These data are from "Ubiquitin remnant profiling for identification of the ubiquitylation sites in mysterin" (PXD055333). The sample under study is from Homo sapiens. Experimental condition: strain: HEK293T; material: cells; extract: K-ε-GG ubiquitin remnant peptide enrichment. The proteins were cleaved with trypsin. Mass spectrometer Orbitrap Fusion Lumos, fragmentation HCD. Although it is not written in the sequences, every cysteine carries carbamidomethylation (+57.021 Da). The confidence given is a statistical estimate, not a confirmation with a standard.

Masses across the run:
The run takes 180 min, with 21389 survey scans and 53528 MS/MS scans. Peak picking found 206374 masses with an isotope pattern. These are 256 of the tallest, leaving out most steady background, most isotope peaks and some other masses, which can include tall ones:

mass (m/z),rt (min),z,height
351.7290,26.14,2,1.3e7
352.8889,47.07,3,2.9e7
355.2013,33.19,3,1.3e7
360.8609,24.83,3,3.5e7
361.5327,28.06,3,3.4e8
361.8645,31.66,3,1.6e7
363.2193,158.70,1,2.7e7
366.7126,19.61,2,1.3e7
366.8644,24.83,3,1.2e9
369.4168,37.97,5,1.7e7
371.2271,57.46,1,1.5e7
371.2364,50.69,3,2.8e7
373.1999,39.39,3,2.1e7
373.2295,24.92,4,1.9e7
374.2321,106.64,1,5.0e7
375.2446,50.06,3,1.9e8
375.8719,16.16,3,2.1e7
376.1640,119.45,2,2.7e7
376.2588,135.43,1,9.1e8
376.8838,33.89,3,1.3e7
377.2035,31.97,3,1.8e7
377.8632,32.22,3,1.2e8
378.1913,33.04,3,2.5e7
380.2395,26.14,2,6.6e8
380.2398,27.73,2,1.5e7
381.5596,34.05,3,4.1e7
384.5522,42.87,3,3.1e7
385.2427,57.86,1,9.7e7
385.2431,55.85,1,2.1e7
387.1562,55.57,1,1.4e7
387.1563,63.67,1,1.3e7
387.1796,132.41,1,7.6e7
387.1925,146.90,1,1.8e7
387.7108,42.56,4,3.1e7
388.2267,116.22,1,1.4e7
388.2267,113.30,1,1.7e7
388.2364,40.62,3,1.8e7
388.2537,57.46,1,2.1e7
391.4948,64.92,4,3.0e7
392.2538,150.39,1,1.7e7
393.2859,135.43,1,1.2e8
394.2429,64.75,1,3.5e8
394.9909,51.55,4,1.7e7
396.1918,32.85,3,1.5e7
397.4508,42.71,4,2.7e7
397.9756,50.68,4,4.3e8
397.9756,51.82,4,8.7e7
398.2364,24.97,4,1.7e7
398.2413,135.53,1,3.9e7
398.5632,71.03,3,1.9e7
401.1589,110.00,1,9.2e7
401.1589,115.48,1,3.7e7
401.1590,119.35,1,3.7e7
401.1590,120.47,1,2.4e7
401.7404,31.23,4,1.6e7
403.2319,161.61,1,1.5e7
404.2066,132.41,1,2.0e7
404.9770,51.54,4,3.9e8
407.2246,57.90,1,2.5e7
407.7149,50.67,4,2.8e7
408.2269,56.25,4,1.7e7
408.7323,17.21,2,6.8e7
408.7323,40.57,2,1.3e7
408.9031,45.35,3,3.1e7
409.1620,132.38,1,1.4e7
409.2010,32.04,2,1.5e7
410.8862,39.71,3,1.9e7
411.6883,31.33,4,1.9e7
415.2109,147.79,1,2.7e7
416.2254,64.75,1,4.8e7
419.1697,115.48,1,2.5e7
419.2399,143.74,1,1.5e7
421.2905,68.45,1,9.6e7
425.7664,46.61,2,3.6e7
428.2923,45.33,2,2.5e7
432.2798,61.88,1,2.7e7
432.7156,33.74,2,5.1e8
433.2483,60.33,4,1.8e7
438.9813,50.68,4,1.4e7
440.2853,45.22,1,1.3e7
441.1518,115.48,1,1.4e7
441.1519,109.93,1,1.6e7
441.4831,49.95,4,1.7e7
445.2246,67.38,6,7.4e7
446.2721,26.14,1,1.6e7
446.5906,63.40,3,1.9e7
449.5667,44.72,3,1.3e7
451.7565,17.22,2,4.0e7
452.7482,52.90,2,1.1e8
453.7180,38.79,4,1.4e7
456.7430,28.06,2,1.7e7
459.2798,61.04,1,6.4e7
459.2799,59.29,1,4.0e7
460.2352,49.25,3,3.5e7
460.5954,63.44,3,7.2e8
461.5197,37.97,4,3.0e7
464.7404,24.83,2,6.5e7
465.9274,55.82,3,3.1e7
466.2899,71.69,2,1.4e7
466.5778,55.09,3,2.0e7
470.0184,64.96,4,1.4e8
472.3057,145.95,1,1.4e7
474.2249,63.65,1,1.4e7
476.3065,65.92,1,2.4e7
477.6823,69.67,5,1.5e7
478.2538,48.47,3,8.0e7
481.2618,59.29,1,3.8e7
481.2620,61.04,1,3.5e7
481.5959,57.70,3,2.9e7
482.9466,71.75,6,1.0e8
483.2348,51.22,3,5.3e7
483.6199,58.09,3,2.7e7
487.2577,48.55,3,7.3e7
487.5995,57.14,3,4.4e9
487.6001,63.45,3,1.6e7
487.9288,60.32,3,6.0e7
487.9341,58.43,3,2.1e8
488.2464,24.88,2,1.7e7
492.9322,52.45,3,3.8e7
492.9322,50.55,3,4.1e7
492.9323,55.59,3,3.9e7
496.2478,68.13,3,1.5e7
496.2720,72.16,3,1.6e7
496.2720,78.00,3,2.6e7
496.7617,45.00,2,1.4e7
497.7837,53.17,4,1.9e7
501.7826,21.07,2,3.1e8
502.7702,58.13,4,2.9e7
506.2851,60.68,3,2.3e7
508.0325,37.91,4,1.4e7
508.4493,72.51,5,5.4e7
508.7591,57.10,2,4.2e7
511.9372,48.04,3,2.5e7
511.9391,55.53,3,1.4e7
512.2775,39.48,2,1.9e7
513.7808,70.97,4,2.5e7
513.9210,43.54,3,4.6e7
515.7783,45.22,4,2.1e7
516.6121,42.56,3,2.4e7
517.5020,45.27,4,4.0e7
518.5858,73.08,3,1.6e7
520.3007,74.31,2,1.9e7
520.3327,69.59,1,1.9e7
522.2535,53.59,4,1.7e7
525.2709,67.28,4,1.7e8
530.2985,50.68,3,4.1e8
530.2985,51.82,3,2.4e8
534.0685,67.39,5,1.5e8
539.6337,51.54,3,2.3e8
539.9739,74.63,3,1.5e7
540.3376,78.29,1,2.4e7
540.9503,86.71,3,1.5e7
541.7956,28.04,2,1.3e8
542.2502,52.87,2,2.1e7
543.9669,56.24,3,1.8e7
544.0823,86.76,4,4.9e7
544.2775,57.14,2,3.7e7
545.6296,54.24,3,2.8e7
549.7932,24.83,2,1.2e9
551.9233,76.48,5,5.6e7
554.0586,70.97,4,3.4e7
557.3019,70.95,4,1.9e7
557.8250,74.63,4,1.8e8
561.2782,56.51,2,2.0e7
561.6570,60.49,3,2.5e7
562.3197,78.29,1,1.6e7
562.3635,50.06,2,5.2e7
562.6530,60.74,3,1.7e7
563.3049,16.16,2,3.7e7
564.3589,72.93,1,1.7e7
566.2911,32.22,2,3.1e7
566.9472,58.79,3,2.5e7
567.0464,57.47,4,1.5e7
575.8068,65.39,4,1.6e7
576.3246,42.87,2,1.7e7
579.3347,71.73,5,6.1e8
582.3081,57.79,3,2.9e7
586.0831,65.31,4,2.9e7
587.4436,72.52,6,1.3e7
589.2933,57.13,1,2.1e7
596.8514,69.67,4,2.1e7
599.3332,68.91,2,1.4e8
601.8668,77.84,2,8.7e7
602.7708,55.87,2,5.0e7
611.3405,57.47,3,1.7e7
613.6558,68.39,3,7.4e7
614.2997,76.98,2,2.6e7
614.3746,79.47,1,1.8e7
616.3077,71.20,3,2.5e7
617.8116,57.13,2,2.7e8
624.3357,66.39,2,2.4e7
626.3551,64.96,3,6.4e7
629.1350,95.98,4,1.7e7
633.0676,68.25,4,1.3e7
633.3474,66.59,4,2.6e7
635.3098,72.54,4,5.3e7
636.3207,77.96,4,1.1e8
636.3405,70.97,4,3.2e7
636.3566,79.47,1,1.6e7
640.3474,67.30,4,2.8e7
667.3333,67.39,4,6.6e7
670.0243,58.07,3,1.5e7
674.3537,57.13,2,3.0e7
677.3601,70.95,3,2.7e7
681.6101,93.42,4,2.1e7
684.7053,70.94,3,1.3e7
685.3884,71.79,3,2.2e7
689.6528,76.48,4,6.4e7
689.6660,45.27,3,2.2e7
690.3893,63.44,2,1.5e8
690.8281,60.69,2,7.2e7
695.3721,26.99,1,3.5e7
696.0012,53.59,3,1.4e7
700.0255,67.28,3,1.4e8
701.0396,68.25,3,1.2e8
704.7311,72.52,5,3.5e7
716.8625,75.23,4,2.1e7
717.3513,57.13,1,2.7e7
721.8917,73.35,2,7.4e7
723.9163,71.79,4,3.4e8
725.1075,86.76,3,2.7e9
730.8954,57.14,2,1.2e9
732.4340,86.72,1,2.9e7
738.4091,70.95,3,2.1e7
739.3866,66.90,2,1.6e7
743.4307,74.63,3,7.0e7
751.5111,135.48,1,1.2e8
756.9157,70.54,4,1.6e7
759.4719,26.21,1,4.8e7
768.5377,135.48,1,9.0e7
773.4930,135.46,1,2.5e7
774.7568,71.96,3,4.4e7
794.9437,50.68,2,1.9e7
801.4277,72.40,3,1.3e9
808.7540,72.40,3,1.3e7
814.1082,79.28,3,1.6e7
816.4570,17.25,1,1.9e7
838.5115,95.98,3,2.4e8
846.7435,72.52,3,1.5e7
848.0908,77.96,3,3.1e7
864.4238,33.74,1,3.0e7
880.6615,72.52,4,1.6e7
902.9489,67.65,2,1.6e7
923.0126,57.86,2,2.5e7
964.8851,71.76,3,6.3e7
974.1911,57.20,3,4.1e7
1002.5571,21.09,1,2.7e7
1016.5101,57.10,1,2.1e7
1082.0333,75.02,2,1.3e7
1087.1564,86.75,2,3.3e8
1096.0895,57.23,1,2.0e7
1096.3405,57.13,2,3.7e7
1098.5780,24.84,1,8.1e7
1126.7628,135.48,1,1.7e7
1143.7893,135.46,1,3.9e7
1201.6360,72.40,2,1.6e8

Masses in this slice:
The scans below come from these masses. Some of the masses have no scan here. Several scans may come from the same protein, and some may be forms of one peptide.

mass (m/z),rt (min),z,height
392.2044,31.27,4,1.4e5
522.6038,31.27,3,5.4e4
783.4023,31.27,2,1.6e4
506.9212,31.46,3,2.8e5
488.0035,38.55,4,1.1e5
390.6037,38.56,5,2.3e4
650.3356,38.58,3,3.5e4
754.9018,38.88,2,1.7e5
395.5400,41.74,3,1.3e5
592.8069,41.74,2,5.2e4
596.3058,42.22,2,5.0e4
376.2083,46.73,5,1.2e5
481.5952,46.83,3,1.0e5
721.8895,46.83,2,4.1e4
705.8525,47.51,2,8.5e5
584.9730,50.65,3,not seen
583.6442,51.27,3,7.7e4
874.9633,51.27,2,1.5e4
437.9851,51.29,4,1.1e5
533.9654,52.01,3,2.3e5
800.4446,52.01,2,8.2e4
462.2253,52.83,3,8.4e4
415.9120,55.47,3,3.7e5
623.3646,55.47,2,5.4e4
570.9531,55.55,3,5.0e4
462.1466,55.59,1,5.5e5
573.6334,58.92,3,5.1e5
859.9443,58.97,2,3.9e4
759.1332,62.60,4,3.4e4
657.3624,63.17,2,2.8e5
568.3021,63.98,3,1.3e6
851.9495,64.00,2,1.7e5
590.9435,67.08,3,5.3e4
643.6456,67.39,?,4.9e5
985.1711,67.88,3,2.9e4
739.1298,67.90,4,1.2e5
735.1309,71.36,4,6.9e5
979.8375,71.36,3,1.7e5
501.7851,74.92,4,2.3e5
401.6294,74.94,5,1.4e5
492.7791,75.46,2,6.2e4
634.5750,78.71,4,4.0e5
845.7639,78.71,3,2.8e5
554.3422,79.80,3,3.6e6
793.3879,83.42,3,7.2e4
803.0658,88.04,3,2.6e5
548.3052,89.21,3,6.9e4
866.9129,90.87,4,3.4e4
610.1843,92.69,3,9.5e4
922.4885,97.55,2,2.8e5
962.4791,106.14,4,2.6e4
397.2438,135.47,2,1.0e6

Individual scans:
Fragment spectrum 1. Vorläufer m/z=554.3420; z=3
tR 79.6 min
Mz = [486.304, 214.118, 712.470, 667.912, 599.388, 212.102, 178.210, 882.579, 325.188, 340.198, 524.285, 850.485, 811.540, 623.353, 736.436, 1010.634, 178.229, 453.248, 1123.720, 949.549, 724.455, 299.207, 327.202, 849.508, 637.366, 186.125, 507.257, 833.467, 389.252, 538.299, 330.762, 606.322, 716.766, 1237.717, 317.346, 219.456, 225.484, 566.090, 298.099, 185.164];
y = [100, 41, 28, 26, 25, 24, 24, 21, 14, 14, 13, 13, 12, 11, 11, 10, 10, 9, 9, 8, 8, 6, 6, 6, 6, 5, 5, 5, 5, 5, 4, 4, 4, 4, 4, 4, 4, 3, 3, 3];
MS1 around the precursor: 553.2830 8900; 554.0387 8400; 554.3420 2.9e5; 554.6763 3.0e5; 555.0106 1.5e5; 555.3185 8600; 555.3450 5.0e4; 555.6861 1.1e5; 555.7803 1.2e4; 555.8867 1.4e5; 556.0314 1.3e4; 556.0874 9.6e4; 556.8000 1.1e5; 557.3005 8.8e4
Hits: unassigned

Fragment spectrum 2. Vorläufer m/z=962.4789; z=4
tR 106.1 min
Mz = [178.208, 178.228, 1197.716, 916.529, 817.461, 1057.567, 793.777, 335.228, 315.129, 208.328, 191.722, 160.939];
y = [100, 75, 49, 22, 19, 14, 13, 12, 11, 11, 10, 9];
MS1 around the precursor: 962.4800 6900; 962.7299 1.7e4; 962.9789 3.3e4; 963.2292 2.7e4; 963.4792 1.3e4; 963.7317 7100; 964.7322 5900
Hits:
- INEAFIEMATTEDAQAAVDYYTTTPALVFGK[GG]PVR, probability 60%
From: Matrin-3 (MATR3, P43243), if the peptide is right
Labelled peaks: 315.13 = internal-NEA, 817.46 = y6, 916.53 = y7, 1197.72 = y10

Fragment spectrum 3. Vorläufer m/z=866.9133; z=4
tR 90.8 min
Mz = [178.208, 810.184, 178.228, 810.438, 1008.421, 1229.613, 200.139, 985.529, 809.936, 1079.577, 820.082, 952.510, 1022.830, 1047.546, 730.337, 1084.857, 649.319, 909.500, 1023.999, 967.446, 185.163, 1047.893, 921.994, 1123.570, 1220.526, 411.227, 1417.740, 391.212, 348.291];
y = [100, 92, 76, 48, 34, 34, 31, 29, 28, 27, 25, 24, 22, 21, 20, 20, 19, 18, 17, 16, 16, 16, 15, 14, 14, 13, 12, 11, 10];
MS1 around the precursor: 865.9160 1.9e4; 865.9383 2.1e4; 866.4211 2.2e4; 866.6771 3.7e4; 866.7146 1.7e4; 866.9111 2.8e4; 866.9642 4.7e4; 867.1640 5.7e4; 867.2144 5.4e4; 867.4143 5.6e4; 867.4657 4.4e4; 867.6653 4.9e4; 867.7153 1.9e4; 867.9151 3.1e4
Hits:
- HFTVMNYDPDVVLK[GG]QVHCEEFIPEFEK, probability 60%
From: Tubulin--tyrosine ligase-like protein 12 (TTLL12, Q14166), if the peptide is right
Labelled peaks: 649.32 = y5, 730.34 = b6, 967.45 = y14^2, 1008.42 = b8, 1024.00 = y15^2, 1220.53 = b10

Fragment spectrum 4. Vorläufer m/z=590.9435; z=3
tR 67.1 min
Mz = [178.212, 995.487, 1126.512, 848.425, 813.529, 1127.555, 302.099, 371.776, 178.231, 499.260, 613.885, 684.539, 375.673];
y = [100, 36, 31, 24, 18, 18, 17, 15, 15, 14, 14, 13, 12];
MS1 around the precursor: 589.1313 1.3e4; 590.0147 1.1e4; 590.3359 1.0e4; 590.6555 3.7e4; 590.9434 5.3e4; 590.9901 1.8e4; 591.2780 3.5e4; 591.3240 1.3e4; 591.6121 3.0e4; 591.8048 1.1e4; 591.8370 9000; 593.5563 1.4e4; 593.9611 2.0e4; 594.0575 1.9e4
Hits:
- VDDAMLMFDK[GG]TTNR, probability 60%
From: RNA-binding protein Musashi homolog 1 (MSI1, O43347), if the peptide is right
Labelled peaks: 302.10 = internal-DDA, 848.43 = y6, 995.49 = y7, 1126.51 = y8

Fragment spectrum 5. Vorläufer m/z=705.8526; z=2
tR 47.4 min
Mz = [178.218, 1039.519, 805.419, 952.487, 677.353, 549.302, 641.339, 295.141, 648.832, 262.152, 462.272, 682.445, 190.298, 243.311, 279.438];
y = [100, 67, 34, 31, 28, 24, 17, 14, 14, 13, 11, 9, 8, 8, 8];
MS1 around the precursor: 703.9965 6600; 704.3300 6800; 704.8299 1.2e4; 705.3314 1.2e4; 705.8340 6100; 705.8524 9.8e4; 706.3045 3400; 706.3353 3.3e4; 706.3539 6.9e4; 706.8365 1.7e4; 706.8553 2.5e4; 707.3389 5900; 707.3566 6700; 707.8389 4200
Hits:
- [Acetyl]-SK[GG]SFQQSSLSR, probability 99%
From: Matrin-3 (MATR3, P43243)
Labelled peaks: 262.15 = y2, 462.27 = y4, 549.30 = y5, 641.34 = y10^2, 677.35 = y6, 805.42 = y7, 952.49 = y8, 1039.52 = y9

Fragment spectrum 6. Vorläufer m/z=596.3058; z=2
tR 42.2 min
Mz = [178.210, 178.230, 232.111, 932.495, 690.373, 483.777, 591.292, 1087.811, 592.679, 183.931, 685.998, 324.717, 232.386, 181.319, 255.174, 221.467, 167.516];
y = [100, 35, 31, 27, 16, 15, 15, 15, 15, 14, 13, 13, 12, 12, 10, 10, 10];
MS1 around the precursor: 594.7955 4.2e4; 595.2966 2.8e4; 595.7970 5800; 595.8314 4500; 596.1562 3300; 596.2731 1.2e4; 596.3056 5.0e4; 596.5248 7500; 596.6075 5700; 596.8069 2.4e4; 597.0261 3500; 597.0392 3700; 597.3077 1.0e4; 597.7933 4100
Hits:
- CVK[GG]VDLSEK, probability 90%
From: Matrin-3 (MATR3, P43243)
Labelled peaks: 232.11 = a2, 591.29 = y5, 690.37 = y6, 932.50 = y7

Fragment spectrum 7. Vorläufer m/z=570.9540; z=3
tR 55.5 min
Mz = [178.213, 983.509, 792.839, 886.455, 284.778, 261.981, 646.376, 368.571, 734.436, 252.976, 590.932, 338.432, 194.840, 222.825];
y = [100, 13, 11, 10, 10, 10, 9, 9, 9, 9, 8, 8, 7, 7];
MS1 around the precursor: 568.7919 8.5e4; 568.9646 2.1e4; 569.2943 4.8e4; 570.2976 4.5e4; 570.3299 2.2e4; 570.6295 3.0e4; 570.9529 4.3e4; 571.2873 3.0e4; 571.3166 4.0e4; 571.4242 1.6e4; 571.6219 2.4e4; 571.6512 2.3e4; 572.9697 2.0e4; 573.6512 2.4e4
Hits:
- [Acetyl]-ADEEKLPPGWEK[GG]R, probability 60%
From: Peptidyl-prolyl cis-trans isomerase NIMA-interacting 1 (PIN1, Q13526) (or a close relative), if the peptide is right
Labelled peaks: 886.46 = y6, 983.51 = y7

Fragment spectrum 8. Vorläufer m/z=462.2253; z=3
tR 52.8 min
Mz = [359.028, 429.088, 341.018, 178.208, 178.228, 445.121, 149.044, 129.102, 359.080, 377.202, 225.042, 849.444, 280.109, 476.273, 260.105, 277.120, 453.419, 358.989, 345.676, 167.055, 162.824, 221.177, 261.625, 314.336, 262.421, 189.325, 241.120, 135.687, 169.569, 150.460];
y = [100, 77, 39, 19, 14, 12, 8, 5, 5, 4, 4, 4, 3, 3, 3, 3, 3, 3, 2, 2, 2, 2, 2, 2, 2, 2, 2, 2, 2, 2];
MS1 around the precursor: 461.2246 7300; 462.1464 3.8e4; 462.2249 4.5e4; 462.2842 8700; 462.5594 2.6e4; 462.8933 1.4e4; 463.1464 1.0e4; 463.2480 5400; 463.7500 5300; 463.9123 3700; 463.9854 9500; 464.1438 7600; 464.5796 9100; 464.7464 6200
Hits:
- VCFEMK[GG]VTEK, probability 90%
From: Heterogeneous nuclear ribonucleoprotein U (HNRNPU, Q00839)
Labelled peaks: 129.10 = y1-18, 260.11 = b2, 377.20 = y3, 476.27 = y4, 849.44 = y6

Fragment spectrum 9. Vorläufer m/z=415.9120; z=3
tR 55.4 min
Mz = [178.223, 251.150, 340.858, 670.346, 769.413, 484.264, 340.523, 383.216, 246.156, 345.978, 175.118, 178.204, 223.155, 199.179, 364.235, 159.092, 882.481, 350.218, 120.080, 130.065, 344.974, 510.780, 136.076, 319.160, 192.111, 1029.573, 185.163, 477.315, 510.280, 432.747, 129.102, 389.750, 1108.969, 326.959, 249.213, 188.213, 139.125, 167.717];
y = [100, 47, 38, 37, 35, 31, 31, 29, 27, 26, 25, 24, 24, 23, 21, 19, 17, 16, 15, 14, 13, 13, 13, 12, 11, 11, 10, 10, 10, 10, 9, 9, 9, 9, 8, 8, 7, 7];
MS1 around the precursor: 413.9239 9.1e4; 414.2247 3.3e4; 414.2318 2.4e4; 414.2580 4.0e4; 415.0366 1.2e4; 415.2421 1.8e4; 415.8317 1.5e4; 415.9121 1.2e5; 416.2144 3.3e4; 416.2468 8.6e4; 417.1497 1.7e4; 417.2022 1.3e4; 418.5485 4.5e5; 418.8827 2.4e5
Hits:
- LLHLVWTHAR, probability 99%
From: Ubiquitin carboxyl-terminal hydrolase 22 (USP22, Q9UPT9)
Labelled peaks: 159.09 = imm. W, 175.12 = y1, 192.11 = y3^2, 199.18 = a2, 246.16 = y2, 340.52 = y8^3, 340.86 = y8^3+i, 350.22 = internal-HLV, 364.24 = b3, 383.22 = y3, 432.75 = y7-18^2, 477.32 = b4, 484.26 = y4, 510.28 = y8^2, 670.35 = y5, 769.41 = y6, 882.48 = y7

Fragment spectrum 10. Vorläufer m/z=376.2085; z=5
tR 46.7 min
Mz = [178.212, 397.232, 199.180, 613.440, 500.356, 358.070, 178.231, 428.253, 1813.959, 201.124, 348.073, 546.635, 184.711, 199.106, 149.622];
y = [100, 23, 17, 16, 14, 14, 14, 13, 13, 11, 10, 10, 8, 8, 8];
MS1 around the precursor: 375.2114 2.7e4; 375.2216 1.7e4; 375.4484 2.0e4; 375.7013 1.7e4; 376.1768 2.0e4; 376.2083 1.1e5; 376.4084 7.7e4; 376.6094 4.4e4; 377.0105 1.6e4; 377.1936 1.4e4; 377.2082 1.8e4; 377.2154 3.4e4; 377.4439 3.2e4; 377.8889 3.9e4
Hits:
- KAEVEGK[GG]DLPEHAVLK, probability 45%
- K[GG]AEVEGKDLPEHAVLK, probability 10%
Too few site-determining ions to place the modification firmly.
From: Heterogeneous nuclear ribonucleoprotein U (HNRNPU, Q00839), if the peptide is right
Labelled peaks under the best match: 397.23 = y7^2, 428.25 = b4

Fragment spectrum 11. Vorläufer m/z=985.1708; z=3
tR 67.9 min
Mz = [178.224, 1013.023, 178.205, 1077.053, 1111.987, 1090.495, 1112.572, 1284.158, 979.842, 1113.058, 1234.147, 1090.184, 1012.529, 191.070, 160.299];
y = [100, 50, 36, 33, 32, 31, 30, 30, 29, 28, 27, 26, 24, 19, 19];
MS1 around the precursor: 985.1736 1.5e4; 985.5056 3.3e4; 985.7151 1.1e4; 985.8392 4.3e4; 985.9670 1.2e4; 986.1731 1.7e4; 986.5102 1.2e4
Hits:
- SGK[GG]TELAEPIAIRPTSETVM[Oxidation]YPAYAK, probability 60%
From: Bifunctional glutamate/proline--tRNA ligase (EPRS1, P07814), if the peptide is right
Labelled peaks: 1012.53 = y18^2, 1013.02 = y18^2+i, 1077.05 = y19^2, 1112.57 = y20^2, 1113.06 = b20-17^2, 1284.16 = y23^2

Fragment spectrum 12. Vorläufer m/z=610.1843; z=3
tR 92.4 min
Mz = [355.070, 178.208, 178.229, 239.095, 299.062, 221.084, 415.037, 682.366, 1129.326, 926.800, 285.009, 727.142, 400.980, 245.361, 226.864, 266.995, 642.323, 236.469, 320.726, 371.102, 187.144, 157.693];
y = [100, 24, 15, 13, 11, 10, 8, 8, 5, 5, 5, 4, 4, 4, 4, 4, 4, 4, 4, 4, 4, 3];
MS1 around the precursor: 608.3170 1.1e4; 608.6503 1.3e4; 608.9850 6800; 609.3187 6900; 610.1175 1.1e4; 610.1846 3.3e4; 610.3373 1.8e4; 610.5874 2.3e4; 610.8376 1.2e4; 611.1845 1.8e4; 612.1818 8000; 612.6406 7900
Hits: not identified

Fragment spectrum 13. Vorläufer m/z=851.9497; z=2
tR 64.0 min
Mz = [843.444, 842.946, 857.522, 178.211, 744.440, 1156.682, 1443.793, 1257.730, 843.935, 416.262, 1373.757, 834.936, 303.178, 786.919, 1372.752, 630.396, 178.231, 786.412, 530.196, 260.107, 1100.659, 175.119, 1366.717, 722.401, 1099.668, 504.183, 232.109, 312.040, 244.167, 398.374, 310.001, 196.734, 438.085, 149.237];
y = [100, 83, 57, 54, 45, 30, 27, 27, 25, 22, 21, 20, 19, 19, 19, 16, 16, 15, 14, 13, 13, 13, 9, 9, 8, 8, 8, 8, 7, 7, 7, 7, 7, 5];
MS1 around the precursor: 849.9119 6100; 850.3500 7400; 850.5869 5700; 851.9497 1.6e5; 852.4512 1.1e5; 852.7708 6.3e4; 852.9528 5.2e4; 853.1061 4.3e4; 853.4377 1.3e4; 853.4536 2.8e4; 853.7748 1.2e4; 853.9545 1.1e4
Hits:
- QMADTGK[GG]LNTLLQR, probability 99%
From: Heterogeneous nuclear ribonucleoprotein U (HNRNPU, Q00839)
Labelled peaks: 175.12 = y1, 232.11 = a2, 260.11 = b2, 303.18 = y2, 416.26 = y3, 530.20 = b5-17, 630.40 = y5, 722.40 = y12^2, 744.44 = y6, 842.95 = precursor-18^2, 843.44 = precursor-17^2, 857.52 = y7, 1099.67 = y8, 1156.68 = y9, 1257.73 = y10, 1372.75 = y11, 1373.76 = y11+i, 1443.79 = y12

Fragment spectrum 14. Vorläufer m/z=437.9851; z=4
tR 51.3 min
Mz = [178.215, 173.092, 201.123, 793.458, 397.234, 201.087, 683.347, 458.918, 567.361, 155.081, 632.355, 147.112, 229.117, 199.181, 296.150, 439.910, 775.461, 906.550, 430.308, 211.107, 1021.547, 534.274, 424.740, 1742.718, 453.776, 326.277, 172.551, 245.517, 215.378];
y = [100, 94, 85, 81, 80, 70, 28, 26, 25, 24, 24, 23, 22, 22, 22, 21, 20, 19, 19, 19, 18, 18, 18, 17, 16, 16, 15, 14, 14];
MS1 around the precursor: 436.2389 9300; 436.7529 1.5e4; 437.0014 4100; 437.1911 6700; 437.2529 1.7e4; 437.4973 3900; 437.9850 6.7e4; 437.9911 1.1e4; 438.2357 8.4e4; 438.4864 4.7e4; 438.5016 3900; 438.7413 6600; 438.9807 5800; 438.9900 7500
Hits:
- AEVEGK[GG]DLPEHAVLK, probability 99%
From: Heterogeneous nuclear ribonucleoprotein U (HNRNPU, Q00839)
Labelled peaks: 147.11 = y1, 173.09 = a2, 201.09 = b2, 201.12 = internal-EV-28, 211.11 = internal-EV-18, 229.12 = internal-EV, 397.23 = y7^2, 430.31 = y4, 453.78 = y8^2, 567.36 = y5, 632.36 = y10^2, 775.46 = y7-18, 793.46 = y7, 906.55 = y8

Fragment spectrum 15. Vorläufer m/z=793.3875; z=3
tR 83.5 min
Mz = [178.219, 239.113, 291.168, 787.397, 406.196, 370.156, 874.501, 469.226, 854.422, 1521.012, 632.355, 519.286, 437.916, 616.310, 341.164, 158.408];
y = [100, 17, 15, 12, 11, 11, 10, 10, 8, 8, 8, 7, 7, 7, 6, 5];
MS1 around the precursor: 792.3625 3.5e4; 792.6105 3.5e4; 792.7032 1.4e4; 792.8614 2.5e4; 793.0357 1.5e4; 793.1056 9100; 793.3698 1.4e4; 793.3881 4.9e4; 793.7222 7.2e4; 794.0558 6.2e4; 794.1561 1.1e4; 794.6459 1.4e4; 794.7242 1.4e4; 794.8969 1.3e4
Hits:
- THMVVANTMEDFQK[GG]ILDSGK, probability 90%
From: Bifunctional glutamate/proline--tRNA ligase (EPRS1, P07814)
Labelled peaks: 239.11 = b2, 291.17 = y3, 370.16 = b3, 406.20 = y4, 469.23 = b4, 519.29 = y5, 632.36 = y6, 787.40 = precursor-18^3, 854.42 = b8, 874.50 = y7

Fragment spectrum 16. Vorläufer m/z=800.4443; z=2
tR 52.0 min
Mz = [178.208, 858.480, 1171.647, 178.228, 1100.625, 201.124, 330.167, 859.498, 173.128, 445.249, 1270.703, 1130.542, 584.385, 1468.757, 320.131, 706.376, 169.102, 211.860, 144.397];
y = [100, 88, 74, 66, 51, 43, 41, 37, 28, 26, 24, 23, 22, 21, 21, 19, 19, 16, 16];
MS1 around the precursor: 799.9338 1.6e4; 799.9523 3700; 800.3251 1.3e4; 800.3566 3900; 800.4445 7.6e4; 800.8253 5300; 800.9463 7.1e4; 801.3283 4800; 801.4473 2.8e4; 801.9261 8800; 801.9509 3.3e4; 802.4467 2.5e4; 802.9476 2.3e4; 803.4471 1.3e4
Hits:
- SIEVAK[GG]TQALAQAR, probability 90%
From: E3 ubiquitin-protein ligase TRIM65 (TRIM65, Q6PJ69)
Labelled peaks: 173.13 = a2, 201.12 = b2, 330.17 = b3, 445.25 = y4, 858.48 = y8, 1100.63 = y9, 1171.65 = y10, 1270.70 = y11

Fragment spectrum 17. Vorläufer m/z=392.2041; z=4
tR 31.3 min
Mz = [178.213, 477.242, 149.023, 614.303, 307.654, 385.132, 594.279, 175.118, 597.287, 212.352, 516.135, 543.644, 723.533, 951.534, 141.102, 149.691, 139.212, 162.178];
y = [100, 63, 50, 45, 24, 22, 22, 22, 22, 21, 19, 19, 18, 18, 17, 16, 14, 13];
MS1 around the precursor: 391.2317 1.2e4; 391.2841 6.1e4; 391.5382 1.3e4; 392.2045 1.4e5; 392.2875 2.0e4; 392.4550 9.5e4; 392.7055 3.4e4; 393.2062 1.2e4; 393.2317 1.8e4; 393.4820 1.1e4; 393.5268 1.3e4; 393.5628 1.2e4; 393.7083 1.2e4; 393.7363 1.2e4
Hits:
- CSHLLVK[GG]HSQSR, probability 90%
From: Peptidyl-prolyl cis-trans isomerase NIMA-interacting 1 (PIN1, Q13526)
Labelled peaks: 175.12 = y1, 307.65 = y5^2, 385.13 = b3, 477.24 = y4, 614.30 = y5

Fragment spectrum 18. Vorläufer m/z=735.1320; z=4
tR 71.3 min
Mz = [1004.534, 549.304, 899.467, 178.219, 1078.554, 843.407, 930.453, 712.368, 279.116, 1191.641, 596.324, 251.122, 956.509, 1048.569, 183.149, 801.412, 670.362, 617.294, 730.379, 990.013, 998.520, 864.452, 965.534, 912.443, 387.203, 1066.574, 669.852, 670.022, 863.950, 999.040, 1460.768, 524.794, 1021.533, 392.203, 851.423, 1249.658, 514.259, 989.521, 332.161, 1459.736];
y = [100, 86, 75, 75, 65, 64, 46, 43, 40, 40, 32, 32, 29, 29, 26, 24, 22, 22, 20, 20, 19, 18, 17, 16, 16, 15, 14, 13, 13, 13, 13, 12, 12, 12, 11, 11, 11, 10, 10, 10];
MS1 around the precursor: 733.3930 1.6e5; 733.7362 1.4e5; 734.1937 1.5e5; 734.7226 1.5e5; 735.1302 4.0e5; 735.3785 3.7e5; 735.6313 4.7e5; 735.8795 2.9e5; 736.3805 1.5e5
Hits:
- SGK[GG]TELAEPIAIRPTSETVMYPAYAK, probability 90%
From: Bifunctional glutamate/proline--tRNA ligase (EPRS1, P07814)
Labelled peaks: 332.16 = internal-YPA, 387.20 = b3, 392.20 = b7-18^2, 514.26 = b9^2, 549.30 = y5, 617.29 = b5, 670.02 = y18^3, 670.36 = y18^3+i, 712.37 = y6, 730.38 = b6, 801.41 = b7, 843.41 = y7, 863.95 = y15^2, 864.45 = y15^2+i, 899.47 = y16^2, 912.44 = b8-18, 930.45 = b8, 989.52 = b18-18^2, 990.01 = b18-17^2, 998.52 = b18^2, 1004.53 = y18^2

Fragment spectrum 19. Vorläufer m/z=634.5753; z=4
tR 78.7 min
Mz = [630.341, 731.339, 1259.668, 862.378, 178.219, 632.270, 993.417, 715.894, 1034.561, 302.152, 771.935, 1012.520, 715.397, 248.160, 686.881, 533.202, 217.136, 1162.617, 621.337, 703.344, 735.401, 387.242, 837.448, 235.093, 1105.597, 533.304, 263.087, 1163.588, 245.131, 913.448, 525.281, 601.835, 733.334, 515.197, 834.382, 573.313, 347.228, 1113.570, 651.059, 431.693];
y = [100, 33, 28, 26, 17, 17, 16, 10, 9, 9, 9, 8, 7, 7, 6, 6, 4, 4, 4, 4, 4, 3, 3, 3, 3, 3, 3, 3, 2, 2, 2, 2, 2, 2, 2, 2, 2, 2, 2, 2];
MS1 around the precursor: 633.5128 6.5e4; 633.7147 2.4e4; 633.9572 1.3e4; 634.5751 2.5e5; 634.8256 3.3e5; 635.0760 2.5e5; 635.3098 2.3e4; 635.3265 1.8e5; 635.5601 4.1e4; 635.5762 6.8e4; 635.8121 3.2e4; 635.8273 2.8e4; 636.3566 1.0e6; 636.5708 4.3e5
Hits:
- KDCEVVMMIGLPGAGK[GG]TTWVTK, probability 99%
From: Heterogeneous nuclear ribonucleoprotein U (HNRNPU, Q00839)
Labelled peaks: 217.14 = internal-MI-28, 235.09 = internal-MM-28, 245.13 = internal-MI, 248.16 = y2, 263.09 = internal-MM, 302.15 = internal-MIG, 347.23 = y3, 431.69 = b7^2, 515.20 = b4-18, 533.20 = b4, 533.30 = y4, 621.34 = y11-18^2, 630.34 = y11^2, 632.27 = b5, 686.88 = y12^2, 703.34 = a6, 715.40 = y13^2, 715.89 = y13^2+i, 731.34 = b6, 735.40 = y6, 771.94 = y14^2, 834.38 = a7, 837.45 = y15^2, 862.38 = b7, 993.42 = b8, 1034.56 = y8, 1105.60 = y9, 1162.62 = y10, 1259.67 = y11

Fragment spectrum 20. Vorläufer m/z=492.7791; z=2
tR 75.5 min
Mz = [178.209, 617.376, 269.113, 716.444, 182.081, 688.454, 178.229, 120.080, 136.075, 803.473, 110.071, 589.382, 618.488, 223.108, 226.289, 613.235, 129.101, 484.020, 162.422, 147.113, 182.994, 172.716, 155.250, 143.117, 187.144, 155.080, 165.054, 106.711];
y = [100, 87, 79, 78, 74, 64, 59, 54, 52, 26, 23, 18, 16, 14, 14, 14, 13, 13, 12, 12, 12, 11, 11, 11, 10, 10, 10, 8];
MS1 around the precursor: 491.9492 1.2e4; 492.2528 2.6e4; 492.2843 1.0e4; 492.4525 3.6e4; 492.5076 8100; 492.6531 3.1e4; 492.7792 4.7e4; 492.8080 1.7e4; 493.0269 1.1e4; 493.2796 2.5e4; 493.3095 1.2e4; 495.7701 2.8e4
Hits: no peptide assigned

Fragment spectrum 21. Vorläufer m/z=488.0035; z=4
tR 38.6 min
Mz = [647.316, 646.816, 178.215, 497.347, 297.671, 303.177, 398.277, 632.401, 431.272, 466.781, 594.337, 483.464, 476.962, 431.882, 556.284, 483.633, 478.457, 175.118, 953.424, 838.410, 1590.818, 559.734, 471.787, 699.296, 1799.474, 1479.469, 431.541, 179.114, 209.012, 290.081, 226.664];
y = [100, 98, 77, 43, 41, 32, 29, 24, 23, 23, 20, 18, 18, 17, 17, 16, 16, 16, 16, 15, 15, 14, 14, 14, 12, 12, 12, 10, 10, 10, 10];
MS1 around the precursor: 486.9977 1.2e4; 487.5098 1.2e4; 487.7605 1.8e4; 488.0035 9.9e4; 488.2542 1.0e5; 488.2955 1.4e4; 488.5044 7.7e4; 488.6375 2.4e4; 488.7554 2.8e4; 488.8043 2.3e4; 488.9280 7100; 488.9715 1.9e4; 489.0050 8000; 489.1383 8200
Hits:
- KAVVVCPK[GG]DEDYKQR, probability 99%
From: Heterogeneous nuclear ribonucleoprotein U (HNRNPU, Q00839)
Labelled peaks: 175.12 = y1, 297.67 = y4^2, 303.18 = y2, 398.28 = b4, 431.27 = y3, 431.54 = y9^3, 497.35 = b5, 594.34 = y4, 646.82 = y9^2, 647.32 = y9^2+i, 699.30 = internal-PK[GG]DED, 838.41 = y6, 953.42 = y7

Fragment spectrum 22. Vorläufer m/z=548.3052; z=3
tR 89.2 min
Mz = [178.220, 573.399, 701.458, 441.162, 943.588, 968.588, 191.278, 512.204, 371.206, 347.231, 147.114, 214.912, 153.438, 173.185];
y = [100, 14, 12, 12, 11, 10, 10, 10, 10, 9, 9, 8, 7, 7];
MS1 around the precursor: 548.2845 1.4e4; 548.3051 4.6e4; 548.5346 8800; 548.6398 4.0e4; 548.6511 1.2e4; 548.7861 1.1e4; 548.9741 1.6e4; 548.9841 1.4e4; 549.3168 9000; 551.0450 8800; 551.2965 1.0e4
Hits:
- EDVDAAVK[GG]QLLSLK, probability 90%
From: Bifunctional glutamate/proline--tRNA ligase (EPRS1, P07814)
Labelled peaks: 147.11 = y1, 347.23 = y3, 441.16 = b4-18, 512.20 = b5-18, 573.40 = y5, 701.46 = y6, 943.59 = y7

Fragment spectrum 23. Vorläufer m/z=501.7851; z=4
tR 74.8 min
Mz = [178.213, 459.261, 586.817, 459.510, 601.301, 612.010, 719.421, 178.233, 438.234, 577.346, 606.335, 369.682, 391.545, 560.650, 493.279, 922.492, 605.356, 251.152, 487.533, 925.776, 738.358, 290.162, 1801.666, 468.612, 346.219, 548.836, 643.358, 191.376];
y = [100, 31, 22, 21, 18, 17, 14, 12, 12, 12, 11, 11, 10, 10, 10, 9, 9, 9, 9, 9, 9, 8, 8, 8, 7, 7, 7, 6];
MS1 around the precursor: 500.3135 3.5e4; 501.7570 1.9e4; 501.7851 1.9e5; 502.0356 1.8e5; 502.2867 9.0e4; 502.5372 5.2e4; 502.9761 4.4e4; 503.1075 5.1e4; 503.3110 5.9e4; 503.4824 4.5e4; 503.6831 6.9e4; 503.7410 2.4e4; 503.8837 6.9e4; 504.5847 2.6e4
Hits:
- GLHQLGLIHLAIHYYQK, probability 99%
From: General transcription factor 3C polypeptide 3 (GTF3C3, Q9Y5Q9)
Labelled peaks: 251.15 = internal-LH, 290.16 = b3-18, 369.68 = y5^2, 391.55 = y9^3, 438.23 = y3, 459.26 = y15^4, 459.51 = y15^4+i, 468.61 = b13^3, 487.53 = y16^4, 577.35 = b11^2, 586.82 = y9^2, 601.30 = y4, 606.34 = b6, 612.01 = y15^3, 643.36 = y10^2, 719.42 = b7, 738.36 = y5

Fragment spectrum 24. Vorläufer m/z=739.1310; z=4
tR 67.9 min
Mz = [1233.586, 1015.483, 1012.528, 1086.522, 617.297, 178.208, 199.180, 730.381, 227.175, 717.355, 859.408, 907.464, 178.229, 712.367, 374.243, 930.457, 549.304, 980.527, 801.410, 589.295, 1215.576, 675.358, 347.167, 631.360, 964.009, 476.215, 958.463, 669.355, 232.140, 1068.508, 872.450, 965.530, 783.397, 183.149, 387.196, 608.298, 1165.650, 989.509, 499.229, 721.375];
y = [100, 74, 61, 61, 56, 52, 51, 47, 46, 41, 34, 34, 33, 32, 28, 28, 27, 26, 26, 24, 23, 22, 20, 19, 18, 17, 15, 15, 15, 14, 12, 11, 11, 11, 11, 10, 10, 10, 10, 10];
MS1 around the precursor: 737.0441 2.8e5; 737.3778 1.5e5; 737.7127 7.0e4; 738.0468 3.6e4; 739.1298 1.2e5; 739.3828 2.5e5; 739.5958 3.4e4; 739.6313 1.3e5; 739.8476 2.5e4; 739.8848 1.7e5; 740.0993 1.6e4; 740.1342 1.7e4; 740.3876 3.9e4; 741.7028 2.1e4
Compared with scan 18, the neutral mass is about 16.00 Da heavier. The peaks in common include scan 18's b3, b5, b6, b7, b8, y5 and y6. Moved by the same mass, divided by the ion's charge: scan 18's y7 to 859.41, y16^2 to 907.46, y18^2 to 1012.53, y18^3 to 675.36.
Hits:
- SGK[GG]TELAEPIAIRPTSETVM[Oxidation]YPAYAK, probability 90%
From: Bifunctional glutamate/proline--tRNA ligase (EPRS1, P07814)
Labelled peaks: 387.20 = b3, 549.30 = y5, 589.30 = a5, 617.30 = b5, 675.36 = y18^3, 712.37 = y6, 730.38 = b6, 783.40 = b7-18, 801.41 = b7, 859.41 = y7, 907.46 = y16^2, 930.46 = b8, 958.46 = y8, 964.01 = y17^2, 980.53 = y18-64^2, 989.51 = b18-18^2, 1012.53 = y18^2

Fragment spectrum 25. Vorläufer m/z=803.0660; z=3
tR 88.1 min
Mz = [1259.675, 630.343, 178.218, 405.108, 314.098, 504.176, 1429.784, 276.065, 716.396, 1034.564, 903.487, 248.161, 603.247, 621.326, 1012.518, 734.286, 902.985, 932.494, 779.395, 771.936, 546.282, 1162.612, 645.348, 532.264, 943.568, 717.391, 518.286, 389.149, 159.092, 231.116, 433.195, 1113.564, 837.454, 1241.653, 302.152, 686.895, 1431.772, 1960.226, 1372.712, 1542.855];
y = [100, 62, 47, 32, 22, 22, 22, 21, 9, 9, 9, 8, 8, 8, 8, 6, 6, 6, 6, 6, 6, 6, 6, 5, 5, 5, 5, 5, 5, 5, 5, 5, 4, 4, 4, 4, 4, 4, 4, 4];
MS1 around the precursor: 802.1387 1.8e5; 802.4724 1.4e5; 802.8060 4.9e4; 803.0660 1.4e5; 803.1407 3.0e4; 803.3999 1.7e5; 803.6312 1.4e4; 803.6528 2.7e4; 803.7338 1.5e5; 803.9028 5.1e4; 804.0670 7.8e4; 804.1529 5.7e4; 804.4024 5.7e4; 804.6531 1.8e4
Relative to scan 19, this peptide measures about 128.10 Da lighter. Recurring here: that scan's y2, y8, y10, y11, y11^2, y14^2 and y15^2. Moved by the same mass: that scan's b4 to 405.11 (b3 here), b5 to 504.18 (b4 here), b6 to 603.25 (b5 here), b7 to 734.29 (b6 here).
Hits:
- DCEVVMMIGLPGAGK[GG]TTWVTK, probability 98%
From: Heterogeneous nuclear ribonucleoprotein U (HNRNPU, Q00839)
Labelled peaks: 159.09 = imm. W, 231.12 = internal-VM, 248.16 = y2, 276.07 = b2, 302.15 = internal-MIG, 389.15 = internal-CEV, 405.11 = b3, 433.20 = internal-MMIG, 504.18 = b4, 603.25 = b5, 630.34 = y11^2, 717.39 = y6-18, 734.29 = b6, 771.94 = y14^2, 837.45 = y15^2, 902.99 = y16^2, 903.49 = y16^2+i, 1034.56 = y8, 1162.61 = y10, 1241.65 = y11-18, 1259.68 = y11, 1429.78 = y13, 1542.86 = y14

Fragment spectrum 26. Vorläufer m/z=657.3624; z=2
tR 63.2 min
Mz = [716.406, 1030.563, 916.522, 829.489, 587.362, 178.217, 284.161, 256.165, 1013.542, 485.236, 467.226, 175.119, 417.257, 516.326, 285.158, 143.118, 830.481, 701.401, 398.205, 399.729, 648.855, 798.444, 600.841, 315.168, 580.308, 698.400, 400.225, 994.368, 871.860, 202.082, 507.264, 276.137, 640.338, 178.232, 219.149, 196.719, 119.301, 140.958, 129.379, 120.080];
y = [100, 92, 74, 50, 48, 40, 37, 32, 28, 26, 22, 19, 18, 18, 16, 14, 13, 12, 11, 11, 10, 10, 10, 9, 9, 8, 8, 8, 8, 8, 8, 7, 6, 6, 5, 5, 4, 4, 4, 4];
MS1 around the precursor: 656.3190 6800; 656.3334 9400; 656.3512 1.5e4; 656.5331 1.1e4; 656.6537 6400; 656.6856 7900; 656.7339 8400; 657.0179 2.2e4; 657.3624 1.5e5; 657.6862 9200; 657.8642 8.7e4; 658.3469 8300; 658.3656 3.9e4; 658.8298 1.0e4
Hits:
- [Acetyl]-AGLNSLEAVK[GG]R, probability 99%
From: Tropomyosin alpha-4 chain (TPM4, P67936)
Labelled peaks: 175.12 = y1, 202.08 = internal-NS, 256.17 = a3, 284.16 = b3, 285.16 = internal-GLN, 315.17 = internal-LNS, 398.21 = b4, 417.26 = y2, 467.23 = b5-18, 485.24 = b5, 516.33 = y3, 580.31 = b6-18, 587.36 = y4, 600.84 = y10^2, 648.86 = precursor-17^2, 698.40 = y5-18, 716.41 = y5, 829.49 = y6, 916.52 = y7, 1013.54 = y8-17, 1030.56 = y8

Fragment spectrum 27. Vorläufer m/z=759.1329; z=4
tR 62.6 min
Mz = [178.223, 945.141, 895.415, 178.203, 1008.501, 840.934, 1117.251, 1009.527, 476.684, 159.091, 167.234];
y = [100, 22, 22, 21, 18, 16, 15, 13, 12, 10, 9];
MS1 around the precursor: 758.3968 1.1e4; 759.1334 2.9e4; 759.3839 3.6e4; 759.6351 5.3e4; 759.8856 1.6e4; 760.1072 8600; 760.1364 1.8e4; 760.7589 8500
Hits:
- TTWVTK[GG]HAAENPGKYNILGTNTIM[Oxidation]DK, probability 55%
From: Heterogeneous nuclear ribonucleoprotein U (HNRNPU, Q00839), if the peptide is right
Labelled peaks: 159.09 = imm. W, 840.93 = y15^2, 895.42 = y8, 1008.50 = y9

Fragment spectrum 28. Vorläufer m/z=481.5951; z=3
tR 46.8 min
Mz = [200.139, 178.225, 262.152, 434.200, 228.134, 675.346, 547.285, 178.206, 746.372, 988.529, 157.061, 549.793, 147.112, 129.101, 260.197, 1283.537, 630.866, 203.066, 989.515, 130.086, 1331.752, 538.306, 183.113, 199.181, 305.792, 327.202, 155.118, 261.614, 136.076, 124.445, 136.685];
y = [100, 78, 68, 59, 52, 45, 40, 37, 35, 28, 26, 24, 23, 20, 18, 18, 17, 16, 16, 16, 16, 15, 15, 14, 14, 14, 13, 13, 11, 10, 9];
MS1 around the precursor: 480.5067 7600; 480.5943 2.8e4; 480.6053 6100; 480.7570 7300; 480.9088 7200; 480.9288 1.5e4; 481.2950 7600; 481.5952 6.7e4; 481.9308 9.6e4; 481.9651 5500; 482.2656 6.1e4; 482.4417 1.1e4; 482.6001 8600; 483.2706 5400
Hits:
- NLVQK[GG]AQLGDSR, probability 99%
From: AP-4 complex accessory subunit RUSC1 (RUSC1, Q9BVN2)
Labelled peaks: 200.14 = a2, 203.07 = internal-DS, 228.13 = b2, 262.15 = y2, 327.20 = b3, 434.20 = y4, 547.29 = y5, 549.79 = y9-18^2, 675.35 = y6, 746.37 = y7, 988.53 = y8

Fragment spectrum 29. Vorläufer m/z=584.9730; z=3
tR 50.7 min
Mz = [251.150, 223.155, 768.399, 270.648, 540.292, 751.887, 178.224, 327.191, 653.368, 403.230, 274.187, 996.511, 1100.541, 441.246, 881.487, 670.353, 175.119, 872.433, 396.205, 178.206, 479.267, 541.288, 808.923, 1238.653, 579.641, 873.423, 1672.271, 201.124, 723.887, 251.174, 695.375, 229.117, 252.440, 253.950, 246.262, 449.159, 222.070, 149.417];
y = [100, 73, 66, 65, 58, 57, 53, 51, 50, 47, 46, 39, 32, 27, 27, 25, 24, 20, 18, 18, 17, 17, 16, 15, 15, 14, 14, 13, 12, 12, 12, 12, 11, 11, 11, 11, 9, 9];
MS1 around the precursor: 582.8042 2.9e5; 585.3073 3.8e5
Hits:
- HLYTK[GG]DIDIHEVR, probability 99%
From: Heterogeneous nuclear ribonucleoprotein U (HNRNPU, Q00839)
Labelled peaks: 175.12 = y1, 201.12 = internal-DI-28, 223.16 = a2, 229.12 = internal-DI, 251.15 = b2, 270.65 = y4^2, 274.19 = y2, 327.19 = y5^2, 396.21 = b3-18, 403.23 = y3, 441.25 = y7^2, 540.29 = y4, 653.37 = y5, 670.35 = y10^2, 751.89 = y11^2, 768.40 = y6, 872.43 = b6, 881.49 = y7, 996.51 = y8, 1100.54 = b8, 1238.65 = y9

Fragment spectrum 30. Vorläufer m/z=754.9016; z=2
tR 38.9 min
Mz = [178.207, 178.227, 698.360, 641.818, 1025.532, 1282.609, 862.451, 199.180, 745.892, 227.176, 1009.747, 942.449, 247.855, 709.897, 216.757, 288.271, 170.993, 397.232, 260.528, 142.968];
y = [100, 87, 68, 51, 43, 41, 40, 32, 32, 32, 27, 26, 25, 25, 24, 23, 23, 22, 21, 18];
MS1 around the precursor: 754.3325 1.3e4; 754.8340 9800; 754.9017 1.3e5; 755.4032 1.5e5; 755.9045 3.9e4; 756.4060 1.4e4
Hits:
- LLEQYKEESK[GG]K, probability 40%
- LLEQYK[GG]EESKK, probability 30%
- LLEQYKEESKK[GG], probability 15%
Too few site-determining ions to place the modification firmly.
From: Heterogeneous nuclear ribonucleoprotein U (HNRNPU, Q00839)
Labelled peaks under the best match: 199.18 = a2, 227.18 = b2, 641.82 = y9^2, 698.36 = y10^2, 745.89 = precursor-18^2, 862.45 = y6, 1025.53 = y7, 1282.61 = y9

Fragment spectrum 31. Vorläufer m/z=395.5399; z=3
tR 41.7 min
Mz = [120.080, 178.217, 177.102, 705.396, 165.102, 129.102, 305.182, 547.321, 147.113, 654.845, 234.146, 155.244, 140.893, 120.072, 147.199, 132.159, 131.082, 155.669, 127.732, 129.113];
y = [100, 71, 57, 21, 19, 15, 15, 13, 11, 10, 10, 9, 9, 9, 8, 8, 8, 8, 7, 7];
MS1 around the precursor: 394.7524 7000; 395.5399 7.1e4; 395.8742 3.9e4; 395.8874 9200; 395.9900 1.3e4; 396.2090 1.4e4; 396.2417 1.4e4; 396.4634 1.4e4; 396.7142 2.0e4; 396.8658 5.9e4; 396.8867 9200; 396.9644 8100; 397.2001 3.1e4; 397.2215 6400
Hits:
- GFFQSAK[GG]ASK, probability 99%
From: Mediator of RNA polymerase II transcription subunit 20 (MED20, Q9H944)
Labelled peaks: 120.08 = imm. F, 129.10 = y1-18, 147.11 = y1, 177.10 = a2, 234.15 = y2, 305.18 = y3, 547.32 = y4, 705.40 = y6

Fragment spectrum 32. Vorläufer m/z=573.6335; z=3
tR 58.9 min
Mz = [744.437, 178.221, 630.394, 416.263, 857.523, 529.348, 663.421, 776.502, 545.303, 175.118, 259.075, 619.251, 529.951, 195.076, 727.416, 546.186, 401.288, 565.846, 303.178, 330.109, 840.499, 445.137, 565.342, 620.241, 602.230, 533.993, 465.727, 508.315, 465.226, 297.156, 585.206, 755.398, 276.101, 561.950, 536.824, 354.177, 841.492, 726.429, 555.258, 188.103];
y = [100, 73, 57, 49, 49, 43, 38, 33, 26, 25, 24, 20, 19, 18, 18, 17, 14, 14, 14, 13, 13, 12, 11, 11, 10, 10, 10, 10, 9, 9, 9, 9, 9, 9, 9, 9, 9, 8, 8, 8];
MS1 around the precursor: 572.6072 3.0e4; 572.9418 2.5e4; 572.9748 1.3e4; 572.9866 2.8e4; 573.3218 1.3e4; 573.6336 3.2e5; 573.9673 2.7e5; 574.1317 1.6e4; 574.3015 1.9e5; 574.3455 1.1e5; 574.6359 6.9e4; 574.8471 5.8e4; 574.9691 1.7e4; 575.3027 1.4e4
Compared with scan 13, the neutral mass is about 15.99 Da heavier. Recurring here: that scan's y1, y2, y3, y5, y6 and y7. Moved by the same mass: that scan's b2 to 276.10.
Hits:
- QM[Oxidation]ADTGK[GG]LNTLLQR, probability 99%
From: Heterogeneous nuclear ribonucleoprotein U (HNRNPU, Q00839)
Labelled peaks: 175.12 = y1, 259.08 = b2-17, 276.10 = b2, 303.18 = y2, 330.11 = b3-17, 416.26 = y3, 445.14 = b4-17, 529.35 = y4, 546.19 = b5-17, 602.23 = b6-18, 620.24 = b6, 630.39 = y5, 726.43 = y6-18, 727.42 = y6-17, 744.44 = y6, 840.50 = y7-17, 857.52 = y7

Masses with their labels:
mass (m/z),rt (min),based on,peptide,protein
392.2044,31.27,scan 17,CSHLLVK[GG]HSQSR,PIN1
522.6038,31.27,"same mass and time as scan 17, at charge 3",CSHLLVK[GG]HSQSR,PIN1
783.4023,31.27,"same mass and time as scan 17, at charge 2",CSHLLVK[GG]HSQSR,PIN1
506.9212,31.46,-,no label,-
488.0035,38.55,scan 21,KAVVVCPK[GG]DEDYKQR,HNRNPU
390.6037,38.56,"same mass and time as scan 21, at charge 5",KAVVVCPK[GG]DEDYKQR,HNRNPU
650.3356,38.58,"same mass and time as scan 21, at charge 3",KAVVVCPK[GG]DEDYKQR,HNRNPU
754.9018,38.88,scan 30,LLEQYKEESK[GG]K (site uncertain),HNRNPU
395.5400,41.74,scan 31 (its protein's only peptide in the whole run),GFFQSAK[GG]ASK,MED20 (rests on one peptide)
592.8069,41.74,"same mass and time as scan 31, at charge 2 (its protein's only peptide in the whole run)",GFFQSAK[GG]ASK,MED20 (rests on one peptide)
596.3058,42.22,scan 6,CVK[GG]VDLSEK,MATR3
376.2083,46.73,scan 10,KAEVEGK[GG]DLPEHAVLK (only a guess),"HNRNPU, if the peptide is right"
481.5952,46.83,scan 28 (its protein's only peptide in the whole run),NLVQK[GG]AQLGDSR,RUSC1 (rests on one peptide)
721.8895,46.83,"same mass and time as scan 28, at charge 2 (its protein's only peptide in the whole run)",NLVQK[GG]AQLGDSR,RUSC1 (rests on one peptide)
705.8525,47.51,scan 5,[Acetyl]-SK[GG]SFQQSSLSR,MATR3
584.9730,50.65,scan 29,HLYTK[GG]DIDIHEVR,HNRNPU
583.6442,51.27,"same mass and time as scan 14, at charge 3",AEVEGK[GG]DLPEHAVLK,HNRNPU
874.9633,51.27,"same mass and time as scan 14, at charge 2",AEVEGK[GG]DLPEHAVLK,HNRNPU
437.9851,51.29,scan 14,AEVEGK[GG]DLPEHAVLK,HNRNPU
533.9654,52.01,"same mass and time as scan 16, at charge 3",SIEVAK[GG]TQALAQAR,TRIM65
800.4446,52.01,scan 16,SIEVAK[GG]TQALAQAR,TRIM65
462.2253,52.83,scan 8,VCFEMK[GG]VTEK,HNRNPU
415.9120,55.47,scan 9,LLHLVWTHAR,USP22
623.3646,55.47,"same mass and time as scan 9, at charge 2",LLHLVWTHAR,USP22
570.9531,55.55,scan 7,[Acetyl]-ADEEKLPPGWEK[GG]R (uncertain),"PIN1 (or a close relative), if the peptide is right"
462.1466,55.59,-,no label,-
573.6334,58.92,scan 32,QM[Oxidation]ADTGK[GG]LNTLLQR,HNRNPU
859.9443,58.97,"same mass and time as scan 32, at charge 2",QM[Oxidation]ADTGK[GG]LNTLLQR,HNRNPU
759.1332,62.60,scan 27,TTWVTK[GG]HAAENPGKYNILGTNTIM[Oxidation]DK (uncertain),"HNRNPU, if the peptide is right"
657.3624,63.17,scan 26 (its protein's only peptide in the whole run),[Acetyl]-AGLNSLEAVK[GG]R,TPM4 (rests on one peptide)
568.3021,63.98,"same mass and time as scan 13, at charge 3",QMADTGK[GG]LNTLLQR,HNRNPU
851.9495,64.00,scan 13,QMADTGK[GG]LNTLLQR,HNRNPU
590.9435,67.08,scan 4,VDDAMLMFDK[GG]TTNR (uncertain),"MSI1, if the peptide is right"
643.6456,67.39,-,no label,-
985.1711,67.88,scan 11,SGK[GG]TELAEPIAIRPTSETVM[Oxidation]YPAYAK (uncertain),"EPRS1, if the peptide is right"
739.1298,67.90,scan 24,SGK[GG]TELAEPIAIRPTSETVM[Oxidation]YPAYAK,EPRS1
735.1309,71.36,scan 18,SGK[GG]TELAEPIAIRPTSETVMYPAYAK,EPRS1
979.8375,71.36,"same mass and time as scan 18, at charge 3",SGK[GG]TELAEPIAIRPTSETVMYPAYAK,EPRS1
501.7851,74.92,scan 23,GLHQLGLIHLAIHYYQK,GTF3C3
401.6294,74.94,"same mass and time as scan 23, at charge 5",GLHQLGLIHLAIHYYQK,GTF3C3
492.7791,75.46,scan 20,no label,-
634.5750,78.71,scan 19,KDCEVVMMIGLPGAGK[GG]TTWVTK,HNRNPU
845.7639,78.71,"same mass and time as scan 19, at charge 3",KDCEVVMMIGLPGAGK[GG]TTWVTK,HNRNPU
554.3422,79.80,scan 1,no label,-
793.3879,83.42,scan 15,THMVVANTMEDFQK[GG]ILDSGK,EPRS1
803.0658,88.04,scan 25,DCEVVMMIGLPGAGK[GG]TTWVTK,HNRNPU
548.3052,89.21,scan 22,EDVDAAVK[GG]QLLSLK,EPRS1
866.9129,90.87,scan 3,HFTVMNYDPDVVLK[GG]QVHCEEFIPEFEK (uncertain),"TTLL12, if the peptide is right"
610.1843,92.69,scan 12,no label,-
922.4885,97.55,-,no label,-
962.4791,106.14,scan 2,INEAFIEMATTEDAQAAVDYYTTTPALVFGK[GG]PVR (uncertain),"MATR3, if the peptide is right"
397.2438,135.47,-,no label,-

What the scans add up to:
- Scans 5 and 6: 2 peptides of Matrin-3 (MATR3, P43243). These scans cover residues 2-12 and 563-571 of its 847 residues. Scan 2 may belong here too.
- Scans 8, 13, 14, 19, 21, 25, 29, 30 and 32: 8 peptides of Heterogeneous nuclear ribonucleoprotein U (HNRNPU, Q00839). These scans cover residues 334-343, 348-360, 495-516, 545-558, 602-616, 621-635 and 665-675 of its 825 residues. Scans 10 and 27 may belong here too.
- Scans 15, 18, 22 and 24: 3 peptides of Bifunctional glutamate/proline--tRNA ligase (EPRS1, P07814). These scans cover residues 775-788, 1107-1132 and 1422-1441 of its 1512 residues. Scan 11 may belong here too.